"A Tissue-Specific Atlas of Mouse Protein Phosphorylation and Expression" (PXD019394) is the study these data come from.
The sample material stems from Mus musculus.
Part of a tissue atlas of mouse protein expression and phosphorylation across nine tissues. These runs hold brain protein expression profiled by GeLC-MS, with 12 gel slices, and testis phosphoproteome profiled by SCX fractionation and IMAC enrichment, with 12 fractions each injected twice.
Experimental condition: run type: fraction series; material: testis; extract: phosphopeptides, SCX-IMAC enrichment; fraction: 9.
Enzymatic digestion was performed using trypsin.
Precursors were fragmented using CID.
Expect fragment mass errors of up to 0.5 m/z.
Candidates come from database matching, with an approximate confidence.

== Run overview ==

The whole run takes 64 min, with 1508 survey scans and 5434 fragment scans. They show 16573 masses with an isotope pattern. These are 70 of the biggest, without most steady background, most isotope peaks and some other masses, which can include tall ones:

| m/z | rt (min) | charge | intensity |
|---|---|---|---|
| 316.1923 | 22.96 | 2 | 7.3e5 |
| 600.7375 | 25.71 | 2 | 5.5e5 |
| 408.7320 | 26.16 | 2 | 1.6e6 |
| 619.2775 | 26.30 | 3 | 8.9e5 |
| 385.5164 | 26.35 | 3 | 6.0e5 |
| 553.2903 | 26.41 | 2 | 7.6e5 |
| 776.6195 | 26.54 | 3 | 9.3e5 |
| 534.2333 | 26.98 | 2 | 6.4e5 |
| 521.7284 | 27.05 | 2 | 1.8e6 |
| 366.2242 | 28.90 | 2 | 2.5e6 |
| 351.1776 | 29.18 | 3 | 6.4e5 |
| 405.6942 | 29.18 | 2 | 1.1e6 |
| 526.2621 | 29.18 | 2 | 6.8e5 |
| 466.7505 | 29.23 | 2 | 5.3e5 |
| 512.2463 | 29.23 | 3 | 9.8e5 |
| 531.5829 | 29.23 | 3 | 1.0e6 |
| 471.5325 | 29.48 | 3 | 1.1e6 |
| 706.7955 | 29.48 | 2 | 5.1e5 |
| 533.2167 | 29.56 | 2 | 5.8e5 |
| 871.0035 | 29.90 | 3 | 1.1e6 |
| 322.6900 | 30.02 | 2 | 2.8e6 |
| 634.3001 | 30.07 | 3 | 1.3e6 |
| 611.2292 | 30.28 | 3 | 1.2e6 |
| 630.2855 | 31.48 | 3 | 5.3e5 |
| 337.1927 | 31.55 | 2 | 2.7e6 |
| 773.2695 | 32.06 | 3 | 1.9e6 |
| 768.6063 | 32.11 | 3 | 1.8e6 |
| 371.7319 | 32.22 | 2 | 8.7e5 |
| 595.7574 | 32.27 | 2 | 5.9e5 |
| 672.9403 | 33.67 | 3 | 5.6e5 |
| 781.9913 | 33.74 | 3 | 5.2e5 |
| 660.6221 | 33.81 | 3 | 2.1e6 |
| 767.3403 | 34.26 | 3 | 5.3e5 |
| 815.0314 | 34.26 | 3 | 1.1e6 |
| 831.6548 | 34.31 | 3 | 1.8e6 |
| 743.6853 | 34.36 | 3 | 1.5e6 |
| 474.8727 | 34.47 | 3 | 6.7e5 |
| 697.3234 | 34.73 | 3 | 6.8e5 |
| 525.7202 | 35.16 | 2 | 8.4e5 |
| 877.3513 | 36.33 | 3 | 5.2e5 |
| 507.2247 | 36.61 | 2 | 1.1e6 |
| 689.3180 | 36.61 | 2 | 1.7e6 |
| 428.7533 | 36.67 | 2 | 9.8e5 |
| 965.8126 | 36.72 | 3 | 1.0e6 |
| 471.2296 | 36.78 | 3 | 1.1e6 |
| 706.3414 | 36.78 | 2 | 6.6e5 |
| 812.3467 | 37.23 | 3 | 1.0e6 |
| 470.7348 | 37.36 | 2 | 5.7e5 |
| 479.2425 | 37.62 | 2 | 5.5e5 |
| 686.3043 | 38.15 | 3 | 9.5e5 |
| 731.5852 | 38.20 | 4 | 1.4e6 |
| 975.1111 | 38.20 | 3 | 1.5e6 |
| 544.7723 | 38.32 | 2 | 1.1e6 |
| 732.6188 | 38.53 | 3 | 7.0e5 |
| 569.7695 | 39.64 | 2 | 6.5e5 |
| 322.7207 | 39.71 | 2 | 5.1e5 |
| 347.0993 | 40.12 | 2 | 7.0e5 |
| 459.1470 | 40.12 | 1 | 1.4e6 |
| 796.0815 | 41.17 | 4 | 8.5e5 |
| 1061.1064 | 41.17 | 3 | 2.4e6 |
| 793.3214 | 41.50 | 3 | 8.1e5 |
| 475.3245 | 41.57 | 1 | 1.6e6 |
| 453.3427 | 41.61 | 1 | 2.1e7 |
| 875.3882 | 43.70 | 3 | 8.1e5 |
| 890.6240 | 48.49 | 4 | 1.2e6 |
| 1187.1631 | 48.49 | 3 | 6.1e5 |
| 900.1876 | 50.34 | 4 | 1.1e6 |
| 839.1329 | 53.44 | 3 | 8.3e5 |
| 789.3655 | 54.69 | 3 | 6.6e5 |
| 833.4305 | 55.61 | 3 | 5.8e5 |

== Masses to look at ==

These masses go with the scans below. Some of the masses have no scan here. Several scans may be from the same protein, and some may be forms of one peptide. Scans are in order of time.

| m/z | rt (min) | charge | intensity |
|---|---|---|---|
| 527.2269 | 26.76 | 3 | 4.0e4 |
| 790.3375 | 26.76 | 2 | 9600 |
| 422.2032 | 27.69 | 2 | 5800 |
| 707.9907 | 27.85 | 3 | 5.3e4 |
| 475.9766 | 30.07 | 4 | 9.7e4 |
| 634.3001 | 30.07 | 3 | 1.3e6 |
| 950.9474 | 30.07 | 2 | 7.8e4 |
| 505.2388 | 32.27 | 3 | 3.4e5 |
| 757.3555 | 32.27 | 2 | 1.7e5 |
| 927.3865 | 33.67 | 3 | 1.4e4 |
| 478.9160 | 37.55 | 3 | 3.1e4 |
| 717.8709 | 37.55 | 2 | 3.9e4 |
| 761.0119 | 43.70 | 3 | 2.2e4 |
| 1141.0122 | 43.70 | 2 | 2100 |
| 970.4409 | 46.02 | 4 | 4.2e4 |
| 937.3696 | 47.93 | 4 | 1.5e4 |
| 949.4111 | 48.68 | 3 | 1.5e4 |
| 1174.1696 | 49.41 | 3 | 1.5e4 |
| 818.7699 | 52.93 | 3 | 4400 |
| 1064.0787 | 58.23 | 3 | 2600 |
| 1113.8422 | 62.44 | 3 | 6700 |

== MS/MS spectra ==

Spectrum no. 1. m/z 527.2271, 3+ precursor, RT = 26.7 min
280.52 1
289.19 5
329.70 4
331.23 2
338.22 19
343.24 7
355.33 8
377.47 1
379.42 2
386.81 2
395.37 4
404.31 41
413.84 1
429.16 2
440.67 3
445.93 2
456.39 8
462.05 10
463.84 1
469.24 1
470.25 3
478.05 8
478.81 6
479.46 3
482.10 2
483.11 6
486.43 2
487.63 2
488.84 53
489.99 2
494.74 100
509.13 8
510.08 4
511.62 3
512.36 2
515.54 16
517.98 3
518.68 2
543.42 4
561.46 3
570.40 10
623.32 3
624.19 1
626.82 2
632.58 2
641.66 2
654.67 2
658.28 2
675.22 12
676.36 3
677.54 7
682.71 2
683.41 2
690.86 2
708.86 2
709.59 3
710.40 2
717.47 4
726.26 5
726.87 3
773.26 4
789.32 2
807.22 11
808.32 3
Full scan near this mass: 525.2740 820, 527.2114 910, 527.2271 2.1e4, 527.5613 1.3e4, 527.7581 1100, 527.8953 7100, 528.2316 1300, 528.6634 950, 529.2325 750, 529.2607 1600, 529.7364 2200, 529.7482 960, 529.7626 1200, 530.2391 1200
First choice: KAKS[+79.9663]PT[+79.9663]PSLS[+79.9663]PAR
Reliability: good, 90%
Runners-up: KAKS[+79.9663]PT[+79.9663]PS[+79.9663]LSPAR (speculative, 5%)
The peaks do not settle the modification site.
Matched peaks for the leading candidate: 404.31 [y_7++], 338.22 [b_6-H3PO4++], 675.22 [b_6-H3PO4+], 807.22 [y_7+], 570.40 [b_10-H3PO4++], 478.05 [b_4-NH3+], 343.24 [y_3+], 726.26 [y_12++], 773.26 [b_6+], 676.36 [b_6-H3PO4+ iso1], 623.32 [y_5+], 808.32 [y_7+ iso1], 690.86 [y_11++], 626.82 [y_10++], 624.19 [y_5+ iso1]

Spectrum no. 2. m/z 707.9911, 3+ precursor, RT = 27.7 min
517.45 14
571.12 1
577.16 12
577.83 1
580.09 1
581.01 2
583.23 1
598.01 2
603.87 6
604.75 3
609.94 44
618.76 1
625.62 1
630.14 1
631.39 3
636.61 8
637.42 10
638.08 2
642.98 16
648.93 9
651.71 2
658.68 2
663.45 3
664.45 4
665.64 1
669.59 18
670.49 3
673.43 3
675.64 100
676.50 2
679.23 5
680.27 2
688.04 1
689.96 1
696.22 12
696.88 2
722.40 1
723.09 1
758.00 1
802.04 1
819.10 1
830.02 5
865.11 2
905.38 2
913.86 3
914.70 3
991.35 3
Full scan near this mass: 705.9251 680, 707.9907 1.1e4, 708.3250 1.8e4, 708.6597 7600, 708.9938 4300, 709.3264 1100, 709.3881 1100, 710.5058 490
First choice: GGT[+79.9663]PAGSTRGS[+79.9663]PTRPNPPVR
Reliability: fair, 75%
Matched peaks: 675.64 [precursor-H3PO4+++], 609.94 [y_17+++], 517.45 [y_9++], 577.16 [y_17-H3PO4+++ or y_16+++], 637.42 [y_18-H3PO4+++], 679.23 [y_6+], 830.02 [y_15++], 913.86 [y_17++], 991.35 [b_11-H3PO4+], 673.43 [b_14-H3PO4++], 680.27 [y_6+ iso1]

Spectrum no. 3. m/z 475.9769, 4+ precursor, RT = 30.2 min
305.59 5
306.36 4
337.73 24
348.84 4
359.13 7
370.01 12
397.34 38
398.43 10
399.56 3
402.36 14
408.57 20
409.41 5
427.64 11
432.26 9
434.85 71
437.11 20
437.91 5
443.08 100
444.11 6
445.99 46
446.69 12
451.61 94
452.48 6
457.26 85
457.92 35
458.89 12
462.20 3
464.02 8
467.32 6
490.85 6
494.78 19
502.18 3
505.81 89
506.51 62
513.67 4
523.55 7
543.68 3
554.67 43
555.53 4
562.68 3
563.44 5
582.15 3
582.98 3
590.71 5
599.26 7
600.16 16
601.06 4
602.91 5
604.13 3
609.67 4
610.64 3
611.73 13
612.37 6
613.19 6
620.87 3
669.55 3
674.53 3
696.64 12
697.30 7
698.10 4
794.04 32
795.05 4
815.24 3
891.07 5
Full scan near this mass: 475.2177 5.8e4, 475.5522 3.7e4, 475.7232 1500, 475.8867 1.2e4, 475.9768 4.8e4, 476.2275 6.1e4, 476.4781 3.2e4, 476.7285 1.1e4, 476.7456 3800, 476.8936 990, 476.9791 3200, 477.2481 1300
First choice: S[+79.9663]PS[+79.9663]PAPPPPPPPPPPRR
Reliability: firm, 99%
Matched peaks: 451.61 [precursor-H3PO4++++], 505.81 [y_9++], 457.26 [y_8++], 434.85 [y_12+++], 445.99 [b_9-H3PO4++ or b_8++], 554.67 [y_10++], 397.34 [b_8-H3PO4++], 794.04 [b_7+], 337.73 [y_9+++], 437.11 [b_8-H2O++], 600.16 [b_5+], 402.36 [y_11+++], 370.01 [y_10+++], 432.26 [b_3+], 697.30 [b_6+], 599.26 [b_6-H3PO4+], 602.91 [y_11++], 795.05 [b_7+ iso1], 601.06 [b_5+ iso1], 502.18 [b_5-H3PO4+], 582.15 [b_5-H2O+]

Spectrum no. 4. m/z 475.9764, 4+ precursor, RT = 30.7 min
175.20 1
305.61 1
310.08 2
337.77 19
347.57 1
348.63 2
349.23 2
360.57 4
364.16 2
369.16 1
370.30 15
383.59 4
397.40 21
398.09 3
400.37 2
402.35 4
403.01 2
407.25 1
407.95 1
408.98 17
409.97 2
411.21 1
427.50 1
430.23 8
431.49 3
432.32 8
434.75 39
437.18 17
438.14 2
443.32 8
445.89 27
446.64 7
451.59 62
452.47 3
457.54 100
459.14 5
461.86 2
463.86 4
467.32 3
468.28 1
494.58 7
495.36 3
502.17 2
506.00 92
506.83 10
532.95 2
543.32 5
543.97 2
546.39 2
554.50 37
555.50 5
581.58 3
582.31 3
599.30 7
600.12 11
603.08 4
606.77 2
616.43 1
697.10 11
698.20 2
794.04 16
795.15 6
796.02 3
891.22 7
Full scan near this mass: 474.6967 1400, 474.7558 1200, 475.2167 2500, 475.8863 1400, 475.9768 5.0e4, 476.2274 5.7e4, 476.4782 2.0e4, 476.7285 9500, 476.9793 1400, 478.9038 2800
The same precursor as scan 3. Shared peaks include scan 3's b_5+, b_6+, b_7+, y_8++, y_9++, y_9+++, y_10++ and y_12+++.
First choice: S[+79.9663]PS[+79.9663]PAPPPPPPPPPPRR
Reliability: firm, 99%
Matched peaks: 457.54 [y_8++], 506.00 [y_9++], 451.59 [precursor-H3PO4++++], 434.75 [y_12+++], 554.50 [y_10++], 445.89 [b_9-H3PO4++ or b_8++], 397.40 [b_8-H3PO4++], 337.77 [y_9+++], 437.18 [b_8-H2O++], 408.98 [y_7++], 794.04 [b_7+], 600.12 [b_5+], 697.10 [b_6+], 599.30 [b_6-H3PO4+], 891.22 [b_8+], 795.15 [b_7+ iso1], 502.17 [b_5-H3PO4+], 698.20 [b_6+ iso1]

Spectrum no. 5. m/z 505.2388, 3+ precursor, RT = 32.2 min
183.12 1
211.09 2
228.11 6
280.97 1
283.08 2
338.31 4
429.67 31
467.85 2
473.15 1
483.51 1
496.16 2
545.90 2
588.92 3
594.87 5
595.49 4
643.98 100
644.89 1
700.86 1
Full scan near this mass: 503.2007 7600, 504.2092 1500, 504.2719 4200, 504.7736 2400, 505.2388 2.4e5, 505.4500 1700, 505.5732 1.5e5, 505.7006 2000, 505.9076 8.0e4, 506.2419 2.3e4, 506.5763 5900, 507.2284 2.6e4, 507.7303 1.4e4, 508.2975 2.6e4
First choice: LNPVVKNES[+79.9663]DYR
Reliability: firm, 98%
Matched peaks: 643.98 [y_10++], 429.67 [y_10+++], 228.11 [b_2+], 594.87 [y_10-H3PO4++], 338.31 [y_2+], 588.92 [b_10++], 211.09 [b_2-NH3+], 496.16 [y_7++]

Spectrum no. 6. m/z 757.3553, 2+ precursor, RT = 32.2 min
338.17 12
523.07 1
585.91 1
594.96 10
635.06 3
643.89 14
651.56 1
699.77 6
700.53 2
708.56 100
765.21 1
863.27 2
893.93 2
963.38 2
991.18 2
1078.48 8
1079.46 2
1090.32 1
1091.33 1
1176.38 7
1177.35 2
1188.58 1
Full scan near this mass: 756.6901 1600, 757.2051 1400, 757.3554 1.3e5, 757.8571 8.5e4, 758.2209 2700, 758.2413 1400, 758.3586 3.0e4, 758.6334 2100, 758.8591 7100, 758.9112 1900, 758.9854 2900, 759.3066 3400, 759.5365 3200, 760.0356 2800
First choice: LNPVVKNES[+79.9663]DYR
Reliability: firm, 99%
Matched peaks: 708.56 [precursor-H3PO4++], 643.89 [y_10++], 338.17 [y_2+], 594.96 [y_10-H3PO4++ or y_9++], 1078.48 [b_10-H3PO4+], 1176.38 [b_10+], 1177.35 [b_10+ iso1], 991.18 [y_7+], 963.38 [b_9-H3PO4+], 1079.46 [b_10-H3PO4+ iso1], 1188.58 [y_10-H3PO4+], 765.21 [y_6-H3PO4+], 1091.33 [y_9-H3PO4+]

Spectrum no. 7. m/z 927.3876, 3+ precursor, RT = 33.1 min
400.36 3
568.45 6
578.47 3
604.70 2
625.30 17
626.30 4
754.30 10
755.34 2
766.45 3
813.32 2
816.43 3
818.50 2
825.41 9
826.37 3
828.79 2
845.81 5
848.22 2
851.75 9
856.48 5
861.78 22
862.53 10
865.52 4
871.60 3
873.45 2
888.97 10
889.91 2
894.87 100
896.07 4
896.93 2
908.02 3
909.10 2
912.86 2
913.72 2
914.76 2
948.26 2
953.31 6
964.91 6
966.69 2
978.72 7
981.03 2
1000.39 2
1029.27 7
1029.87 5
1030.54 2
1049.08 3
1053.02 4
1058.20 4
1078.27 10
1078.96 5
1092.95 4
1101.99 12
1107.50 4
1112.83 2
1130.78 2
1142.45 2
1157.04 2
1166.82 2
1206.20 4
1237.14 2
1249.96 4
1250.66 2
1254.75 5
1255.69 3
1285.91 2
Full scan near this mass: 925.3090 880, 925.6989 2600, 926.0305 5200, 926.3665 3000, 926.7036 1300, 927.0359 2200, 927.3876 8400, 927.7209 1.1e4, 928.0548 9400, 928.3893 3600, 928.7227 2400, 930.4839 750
First choice: LPAPAKPEQDS[+79.9663]DS[+79.9663]DSEGAAEGPAGAPR
Reliability: fair, 65%
Runners-up: LPAPAKPEQDS[+79.9663]DSDS[+79.9663]EGAAEGPAGAPR (speculative, 15%); LPAPAKPEQDSDS[+79.9663]DS[+79.9663]EGAAEGPAGAPR (speculative, 15%)
The peaks do not settle the modification site.
Matched peaks for the leading candidate: 894.87 [precursor-H3PO4+++], 625.30 [y_7+], 1101.99 [y_21++], 1078.27 [b_20++], 754.30 [y_8+], 825.41 [y_9+], 851.75 [y_25-NH3+++ or y_25-H2O+++], 964.91 [b_19-H3PO4++], 1029.87 [b_20-H3PO4++], 1249.96 [y_24++], 865.52 [b_16-H3PO4++], 1206.20 [b_25-H3PO4++], 626.30 [y_7+ iso1], 1053.02 [y_21-H3PO4++], 826.37 [y_9+ iso1], 578.47 [b_6+], 1142.45 [b_23-H3PO4++], 755.34 [y_8+ iso1]

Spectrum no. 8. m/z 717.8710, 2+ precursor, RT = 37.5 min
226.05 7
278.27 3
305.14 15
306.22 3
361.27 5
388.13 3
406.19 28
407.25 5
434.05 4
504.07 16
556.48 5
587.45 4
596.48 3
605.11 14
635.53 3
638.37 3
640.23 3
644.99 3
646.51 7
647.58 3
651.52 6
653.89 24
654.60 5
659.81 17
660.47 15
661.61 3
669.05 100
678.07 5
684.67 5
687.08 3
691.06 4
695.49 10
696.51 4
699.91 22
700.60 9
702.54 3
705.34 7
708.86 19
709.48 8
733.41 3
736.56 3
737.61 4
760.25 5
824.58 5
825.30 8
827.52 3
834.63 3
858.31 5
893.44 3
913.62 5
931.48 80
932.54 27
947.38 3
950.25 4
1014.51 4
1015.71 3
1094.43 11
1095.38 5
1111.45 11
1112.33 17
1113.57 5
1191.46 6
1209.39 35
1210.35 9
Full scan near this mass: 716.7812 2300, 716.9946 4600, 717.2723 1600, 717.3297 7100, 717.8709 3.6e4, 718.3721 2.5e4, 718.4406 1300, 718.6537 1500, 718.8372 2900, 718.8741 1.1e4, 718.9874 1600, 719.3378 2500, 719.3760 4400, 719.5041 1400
First choice: KPPT[+79.9663]PTSVLTTGR
Reliability: firm, 99%
Matched peaks: 669.05 [precursor-H3PO4++], 931.48 [y_9+], 1209.39 [y_11+], 406.19 [b_4-H3PO4+], 932.54 [y_9+ iso1], 653.89 [y_12++], 708.86 [precursor-H2O++], 1112.33 [y_10+], 504.07 [b_4+], 305.14 [b_3-H2O+], 605.11 [y_11++ or y_12-H3PO4++], 1111.45 [y_11-H3PO4+], 1094.43 [y_10-H2O+], 1210.35 [y_11+ iso1], 226.05 [b_2+], 1191.46 [y_11-H2O+], 407.25 [b_4-H3PO4+ iso1], 1014.51 [y_10-H3PO4+], 434.05 [y_4+], 733.41 [y_7+]

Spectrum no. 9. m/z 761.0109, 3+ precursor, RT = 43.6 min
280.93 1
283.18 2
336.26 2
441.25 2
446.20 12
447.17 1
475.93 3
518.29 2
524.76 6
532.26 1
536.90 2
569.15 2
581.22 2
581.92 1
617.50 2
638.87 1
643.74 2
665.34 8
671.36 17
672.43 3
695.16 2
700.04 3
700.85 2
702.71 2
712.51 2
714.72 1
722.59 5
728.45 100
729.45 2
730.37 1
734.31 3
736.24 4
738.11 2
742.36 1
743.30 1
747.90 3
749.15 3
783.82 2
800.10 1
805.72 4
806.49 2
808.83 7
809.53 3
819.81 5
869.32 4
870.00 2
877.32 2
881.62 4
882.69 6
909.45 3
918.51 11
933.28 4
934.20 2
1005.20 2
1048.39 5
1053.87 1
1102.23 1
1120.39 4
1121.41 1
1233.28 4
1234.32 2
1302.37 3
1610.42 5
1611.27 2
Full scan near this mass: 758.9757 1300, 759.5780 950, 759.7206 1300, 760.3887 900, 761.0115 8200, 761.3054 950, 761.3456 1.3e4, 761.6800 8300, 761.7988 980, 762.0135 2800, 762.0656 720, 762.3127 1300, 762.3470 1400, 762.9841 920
First choice: KMEEFPDQDIS[+79.9663]PLPQPSSR
Reliability: firm, 99%
Matched peaks: 728.45 [precursor-H3PO4+++], 671.36 [y_6+], 446.20 [y_4+], 918.51 [b_15++], 665.34 [b_5+], 808.83 [y_14++], 882.69 [y_15++], 524.76 [y_9++], 1048.39 [y_9+], 1120.39 [b_9+], 881.62 [y_8+], 869.32 [b_15-H3PO4++], 749.15 [b_12++], 475.93 [y_9-H3PO4++], 672.43 [y_6+ iso1], 909.45 [b_15-H2O++], 734.31 [a_6+], 1302.37 [b_11-H3PO4+], 441.25 [y_8++], 336.26 [y_6++], 1121.41 [b_9+ iso1], 447.17 [y_4+ iso1]

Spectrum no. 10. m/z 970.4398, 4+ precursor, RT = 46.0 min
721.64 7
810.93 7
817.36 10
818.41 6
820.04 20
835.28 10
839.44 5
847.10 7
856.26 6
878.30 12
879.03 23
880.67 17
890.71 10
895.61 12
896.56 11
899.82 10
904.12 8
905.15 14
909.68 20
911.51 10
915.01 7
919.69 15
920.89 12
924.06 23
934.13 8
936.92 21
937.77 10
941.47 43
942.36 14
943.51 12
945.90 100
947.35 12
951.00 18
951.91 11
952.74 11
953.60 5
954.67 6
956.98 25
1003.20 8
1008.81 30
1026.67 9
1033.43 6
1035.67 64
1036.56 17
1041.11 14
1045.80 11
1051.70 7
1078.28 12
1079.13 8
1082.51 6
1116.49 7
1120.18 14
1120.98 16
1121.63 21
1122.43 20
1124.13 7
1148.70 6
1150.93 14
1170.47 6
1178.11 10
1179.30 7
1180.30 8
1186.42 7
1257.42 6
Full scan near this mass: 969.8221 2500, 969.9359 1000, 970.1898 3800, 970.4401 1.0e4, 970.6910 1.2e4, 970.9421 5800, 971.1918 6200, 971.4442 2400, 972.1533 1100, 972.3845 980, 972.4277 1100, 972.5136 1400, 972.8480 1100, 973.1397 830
First choice: ADGPS[+79.9663]SLEDSLSRQDGLEGQSQVALSHSEALEAEER selected as M+1
Reliability: tentative, 40%
Runners-up: ADGPSS[+79.9663]LEDSLSRQDGLEGQSQVALSHSEALEAEER selected as M+1 (tentative, 40%); ADGPSSLEDSLS[+79.9663]RQDGLEGQSQVALSHSEALEAEER selected as M+1 (speculative, 10%); ADGPSSLEDS[+79.9663]LSRQDGLEGQSQVALSHSEALEAEER selected as M+1 (speculative, 5%)
The peaks do not settle the modification site.
Matched peaks for the leading candidate: 945.90 [precursor-H3PO4++++], 1035.67 [y_19++], 941.47 [b_10-H3PO4+], 820.04 [b_15++], 942.36 [b_10-H3PO4+ iso1], 905.15 [b_17++], 817.36 [y_7+], 1178.11 [y_22++], 1257.42 [y_11+], 1033.43 [y_9+], 818.41 [y_7+ iso1]

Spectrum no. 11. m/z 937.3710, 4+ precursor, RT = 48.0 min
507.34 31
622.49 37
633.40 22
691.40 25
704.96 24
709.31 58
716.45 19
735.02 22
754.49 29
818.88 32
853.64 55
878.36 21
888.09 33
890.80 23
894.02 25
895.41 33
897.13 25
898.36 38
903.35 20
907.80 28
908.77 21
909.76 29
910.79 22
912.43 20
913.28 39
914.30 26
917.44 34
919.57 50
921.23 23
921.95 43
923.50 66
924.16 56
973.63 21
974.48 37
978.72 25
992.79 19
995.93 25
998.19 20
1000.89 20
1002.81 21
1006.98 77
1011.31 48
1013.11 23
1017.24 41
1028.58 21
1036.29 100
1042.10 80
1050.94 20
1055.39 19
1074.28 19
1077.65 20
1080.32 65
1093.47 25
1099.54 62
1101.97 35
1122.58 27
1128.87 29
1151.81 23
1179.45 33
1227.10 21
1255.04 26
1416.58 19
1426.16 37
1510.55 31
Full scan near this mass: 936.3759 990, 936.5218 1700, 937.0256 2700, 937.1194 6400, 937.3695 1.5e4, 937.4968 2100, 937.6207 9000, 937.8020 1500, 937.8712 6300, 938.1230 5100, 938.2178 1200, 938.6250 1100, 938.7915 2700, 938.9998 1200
First choice: KRSS[+79.9663]S[+79.9663]EDDDLDVESDFDDASINSYSVSDGSTSR selected as M+1
Reliability: speculative, 25%
Runners-up: KRS[+79.9663]S[+79.9663]SEDDDLDVESDFDDASINSYSVSDGSTSR selected as M+1 (speculative, 25%); KRS[+79.9663]SS[+79.9663]EDDDLDVESDFDDASINSYSVSDGSTSR selected as M+1 (speculative, 20%); KRSSSEDDDLDVESDFDDAS[+79.9663]INS[+79.9663]YSVSDGSTSR selected as M+1 (speculative, 5%)
The peaks do not settle the modification site.
Matched peaks for the leading candidate: 1042.10 [b_27+++ or b_17-H2O++], 1099.54 [b_29+++ or b_18-H2O++], 709.31 [y_7+], 622.49 [y_6+], 1426.16 [b_24++], 895.41 [y_9+], 818.88 [b_13++], 507.34 [y_5+], 754.49 [b_12++], 704.96 [b_11++], 878.36 [y_9-NH3+], 1227.10 [y_23++], 1050.94 [b_17++], 1055.39 [y_20++]

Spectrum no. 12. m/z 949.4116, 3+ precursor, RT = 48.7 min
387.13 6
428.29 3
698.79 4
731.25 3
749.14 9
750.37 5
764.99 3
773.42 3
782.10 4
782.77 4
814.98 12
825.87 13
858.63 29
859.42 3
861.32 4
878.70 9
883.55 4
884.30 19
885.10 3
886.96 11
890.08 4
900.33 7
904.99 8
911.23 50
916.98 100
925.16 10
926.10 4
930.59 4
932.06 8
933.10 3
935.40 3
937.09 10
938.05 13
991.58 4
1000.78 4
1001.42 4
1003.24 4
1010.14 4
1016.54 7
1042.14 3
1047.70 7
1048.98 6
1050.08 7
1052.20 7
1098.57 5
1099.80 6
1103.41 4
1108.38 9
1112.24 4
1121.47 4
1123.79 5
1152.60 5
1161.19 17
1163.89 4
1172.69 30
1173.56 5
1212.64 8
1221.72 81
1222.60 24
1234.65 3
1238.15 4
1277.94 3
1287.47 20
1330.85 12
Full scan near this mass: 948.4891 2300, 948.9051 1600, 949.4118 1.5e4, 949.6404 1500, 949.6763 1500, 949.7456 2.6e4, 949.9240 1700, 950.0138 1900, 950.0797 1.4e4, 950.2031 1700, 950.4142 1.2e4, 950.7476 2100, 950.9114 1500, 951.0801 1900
First choice: WSMPELAEVEENKKMS[+79.9663]QPGS[+79.9663]PSPK
Reliability: fair, 65%
Runners-up: WSMPELAEVEENKKMS[+79.9663]QPGSPS[+79.9663]PK (speculative, 15%); WSMPELAEVEENKKMSQPGS[+79.9663]PS[+79.9663]PK (speculative, 10%)
The peaks do not settle the modification site.
Matched peaks for the leading candidate: 916.98 [precursor-H3PO4+++], 1221.72 [y_21++], 858.63 [y_22+++], 1287.47 [y_22++], 1161.19 [b_20-H3PO4++], 825.87 [y_22-H3PO4+++], 1330.85 [y_23++], 814.98 [y_21+++ or b_7+], 749.14 [y_7+], 1108.38 [y_19++], 1212.64 [y_21-H2O++], 1016.54 [y_17++], 1048.98 [b_18-H3PO4++], 1238.15 [y_22-H3PO4++], 773.42 [y_13++], 428.29 [y_4+], 731.25 [y_7-H2O+]

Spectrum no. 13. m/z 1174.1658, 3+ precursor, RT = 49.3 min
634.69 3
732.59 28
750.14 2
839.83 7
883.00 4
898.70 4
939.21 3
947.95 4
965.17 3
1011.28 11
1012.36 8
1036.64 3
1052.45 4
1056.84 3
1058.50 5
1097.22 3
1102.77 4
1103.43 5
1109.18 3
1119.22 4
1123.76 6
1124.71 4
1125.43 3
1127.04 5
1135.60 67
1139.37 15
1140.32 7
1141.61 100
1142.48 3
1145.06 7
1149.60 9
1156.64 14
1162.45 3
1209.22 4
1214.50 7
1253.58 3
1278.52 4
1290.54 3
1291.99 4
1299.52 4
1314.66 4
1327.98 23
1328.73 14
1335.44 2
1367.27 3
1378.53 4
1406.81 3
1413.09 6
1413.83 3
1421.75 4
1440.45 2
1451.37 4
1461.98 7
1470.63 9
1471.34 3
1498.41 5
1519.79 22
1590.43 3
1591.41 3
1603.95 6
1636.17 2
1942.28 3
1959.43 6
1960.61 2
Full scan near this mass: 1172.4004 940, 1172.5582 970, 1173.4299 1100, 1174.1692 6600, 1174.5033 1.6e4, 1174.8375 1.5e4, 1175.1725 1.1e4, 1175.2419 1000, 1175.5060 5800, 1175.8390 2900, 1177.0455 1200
First choice: VIQATTHFLQKPVPGFEEC[+57.0215]EDEVTS[+79.9663]DPAT[+79.9663]D
Reliability: fair, 80%
Runners-up: VIQATTHFLQKPVPGFEEC[+57.0215]EDEVT[+79.9663]SDPAT[+79.9663]D (speculative, 20%)
The peaks do not settle the modification site.
Matched peaks for the leading candidate: 1141.61 [precursor-H3PO4+++], 1135.60 [y_29-NH3+++ or y_29-H2O+++], 732.59 [b_13++], 1327.98 [b_23++], 1519.79 [b_26++], 1139.37 [b_10+], 1156.64 [b_20++], 1011.28 [b_9+], 1470.63 [b_26-H3PO4++], 1012.36 [b_9+ iso1], 1140.32 [b_10+ iso1], 1461.98 [b_25++], 1413.09 [b_25-H3PO4++], 1959.43 [y_17-H3PO4+], 1498.41 [y_12+], 883.00 [b_16++], 1278.52 [b_22++], 1378.53 [b_24++], 1209.22 [y_10+], 965.17 [y_8+], 1590.43 [y_27++]

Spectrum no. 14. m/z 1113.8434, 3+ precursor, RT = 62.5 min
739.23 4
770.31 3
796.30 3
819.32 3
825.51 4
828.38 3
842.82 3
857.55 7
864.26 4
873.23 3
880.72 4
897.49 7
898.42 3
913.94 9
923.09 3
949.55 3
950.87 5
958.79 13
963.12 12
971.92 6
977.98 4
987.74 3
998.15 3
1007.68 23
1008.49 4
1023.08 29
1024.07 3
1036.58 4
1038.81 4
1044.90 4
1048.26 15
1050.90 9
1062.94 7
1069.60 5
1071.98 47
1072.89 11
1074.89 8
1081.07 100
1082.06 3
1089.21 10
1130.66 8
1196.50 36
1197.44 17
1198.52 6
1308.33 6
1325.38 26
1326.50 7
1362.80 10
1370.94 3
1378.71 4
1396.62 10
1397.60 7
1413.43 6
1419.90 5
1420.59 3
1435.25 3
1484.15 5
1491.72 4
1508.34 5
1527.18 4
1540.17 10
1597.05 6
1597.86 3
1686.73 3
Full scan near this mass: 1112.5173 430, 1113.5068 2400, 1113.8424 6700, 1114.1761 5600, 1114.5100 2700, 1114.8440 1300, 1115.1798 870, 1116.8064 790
First choice: SRRDS[+79.9663]IC[+57.0215]SSVSMESS[+79.9663]LAEPQDELLQILK selected as M+1
Reliability: speculative, 5%
Runners-up: SRRDS[+79.9663]IC[+57.0215]SSVSMES[+79.9663]SLAEPQDELLQILK selected as M+1 (speculative, 5%); S[+79.9663]RRDSIC[+57.0215]SSVSMES[+79.9663]SLAEPQDELLQILK selected as M+1 (speculative, 5%); SRRDSIC[+57.0215]S[+79.9663]SVSMESS[+79.9663]LAEPQDELLQILK selected as M+1 (speculative, 5%)
The peaks do not settle the modification site.
Matched peaks for the leading candidate: 1081.07 [precursor-H3PO4+++], 1071.98 [b_18++], 1196.50 [y_10+], 1023.08 [b_18-H3PO4++], 1325.38 [y_11+], 1007.68 [b_17++], 1197.44 [y_10+ iso1], 958.79 [b_17-H3PO4++], 1540.17 [b_26++], 1362.80 [b_23++], 1396.62 [y_12+], 913.94 [b_24-H3PO4+++], 1397.60 [y_12+ iso1], 1326.50 [y_11+ iso1], 971.92 [b_16++], 739.23 [b_13-H3PO4++], 1378.71 [y_12-H2O+], 923.09 [b_16-H3PO4++]

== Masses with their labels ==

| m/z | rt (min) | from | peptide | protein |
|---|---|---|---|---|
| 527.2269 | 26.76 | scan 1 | KAKS[+79.9663]PT[+79.9663]PSLS[+79.9663]PAR (site uncertain) | Srrm1 |
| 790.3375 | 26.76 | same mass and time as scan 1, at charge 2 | KAKS[+79.9663]PT[+79.9663]PSLS[+79.9663]PAR (site uncertain) | Srrm1 |
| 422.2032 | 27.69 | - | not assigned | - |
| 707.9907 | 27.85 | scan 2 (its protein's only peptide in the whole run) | GGT[+79.9663]PAGSTRGS[+79.9663]PTRPNPPVR (uncertain) | Dpysl3, if the peptide is right (rests on one peptide) |
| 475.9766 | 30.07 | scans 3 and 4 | S[+79.9663]PS[+79.9663]PAPPPPPPPPPPRR | Srrm1 |
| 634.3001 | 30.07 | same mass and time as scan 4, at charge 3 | S[+79.9663]PS[+79.9663]PAPPPPPPPPPPRR | Srrm1 |
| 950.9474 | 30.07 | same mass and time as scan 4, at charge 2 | S[+79.9663]PS[+79.9663]PAPPPPPPPPPPRR | Srrm1 |
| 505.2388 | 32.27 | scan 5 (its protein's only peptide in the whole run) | LNPVVKNES[+79.9663]DYR | Cep72 (rests on one peptide) |
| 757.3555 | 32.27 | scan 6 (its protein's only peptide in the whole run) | LNPVVKNES[+79.9663]DYR | Cep72 (rests on one peptide) |
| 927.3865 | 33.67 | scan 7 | LPAPAKPEQDS[+79.9663]DS[+79.9663]DSEGAAEGPAGAPR (site uncertain) | Nfatc2ip |
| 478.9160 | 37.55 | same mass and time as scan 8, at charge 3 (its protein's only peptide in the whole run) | KPPT[+79.9663]PTSVLTTGR | Wdr62 (rests on one peptide) |
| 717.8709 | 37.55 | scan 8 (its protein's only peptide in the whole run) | KPPT[+79.9663]PTSVLTTGR | Wdr62 (rests on one peptide) |
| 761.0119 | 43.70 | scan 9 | KMEEFPDQDIS[+79.9663]PLPQPSSR | Nfatc2ip |
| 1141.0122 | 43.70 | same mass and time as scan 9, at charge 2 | KMEEFPDQDIS[+79.9663]PLPQPSSR | Nfatc2ip |
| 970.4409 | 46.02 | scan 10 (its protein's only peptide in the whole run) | ADGPS[+79.9663]SLEDSLSRQDGLEGQSQVALSHSEALEAEER selected as M+1 (site uncertain) | Cep72 (rests on one peptide) |
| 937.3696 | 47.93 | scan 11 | KRSS[+79.9663]S[+79.9663]EDDDLDVESDFDDASINSYSVSDGSTSR selected as M+1 (only a guess) | Chd4, if the peptide is right |
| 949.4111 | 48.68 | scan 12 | WSMPELAEVEENKKMS[+79.9663]QPGS[+79.9663]PSPK (site uncertain) | Chd4 |
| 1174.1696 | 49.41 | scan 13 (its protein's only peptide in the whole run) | VIQATTHFLQKPVPGFEEC[+57.0215]EDEVTS[+79.9663]DPAT[+79.9663]D (site uncertain) | Fntb (rests on one peptide) |
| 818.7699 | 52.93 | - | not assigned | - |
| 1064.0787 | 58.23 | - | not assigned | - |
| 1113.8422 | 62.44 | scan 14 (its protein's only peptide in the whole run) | SRRDS[+79.9663]IC[+57.0215]SSVSMESS[+79.9663]LAEPQDELLQILK selected as M+1 (only a guess) | Golga3, if the peptide is right (rests on one peptide) |

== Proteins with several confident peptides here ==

- Scans 1, 3 and 4: 2 peptides of Serine/arginine repetitive matrix protein 1 (Srrm1, Q52KI8). These scans cover residues 572-588 and 829-841 of its 946 residues.
- Scans 5, 6 and 10: 2 peptides of Centrosomal protein of 72 kDa (Cep72, Q9D3R3). These scans cover residues 109-120 and 355-390 of its 646 residues.
- Scans 7 and 9: 2 peptides of NFATC2-interacting protein (Nfatc2ip, O09130). These scans cover residues 69-95 and 181-199 of its 412 residues.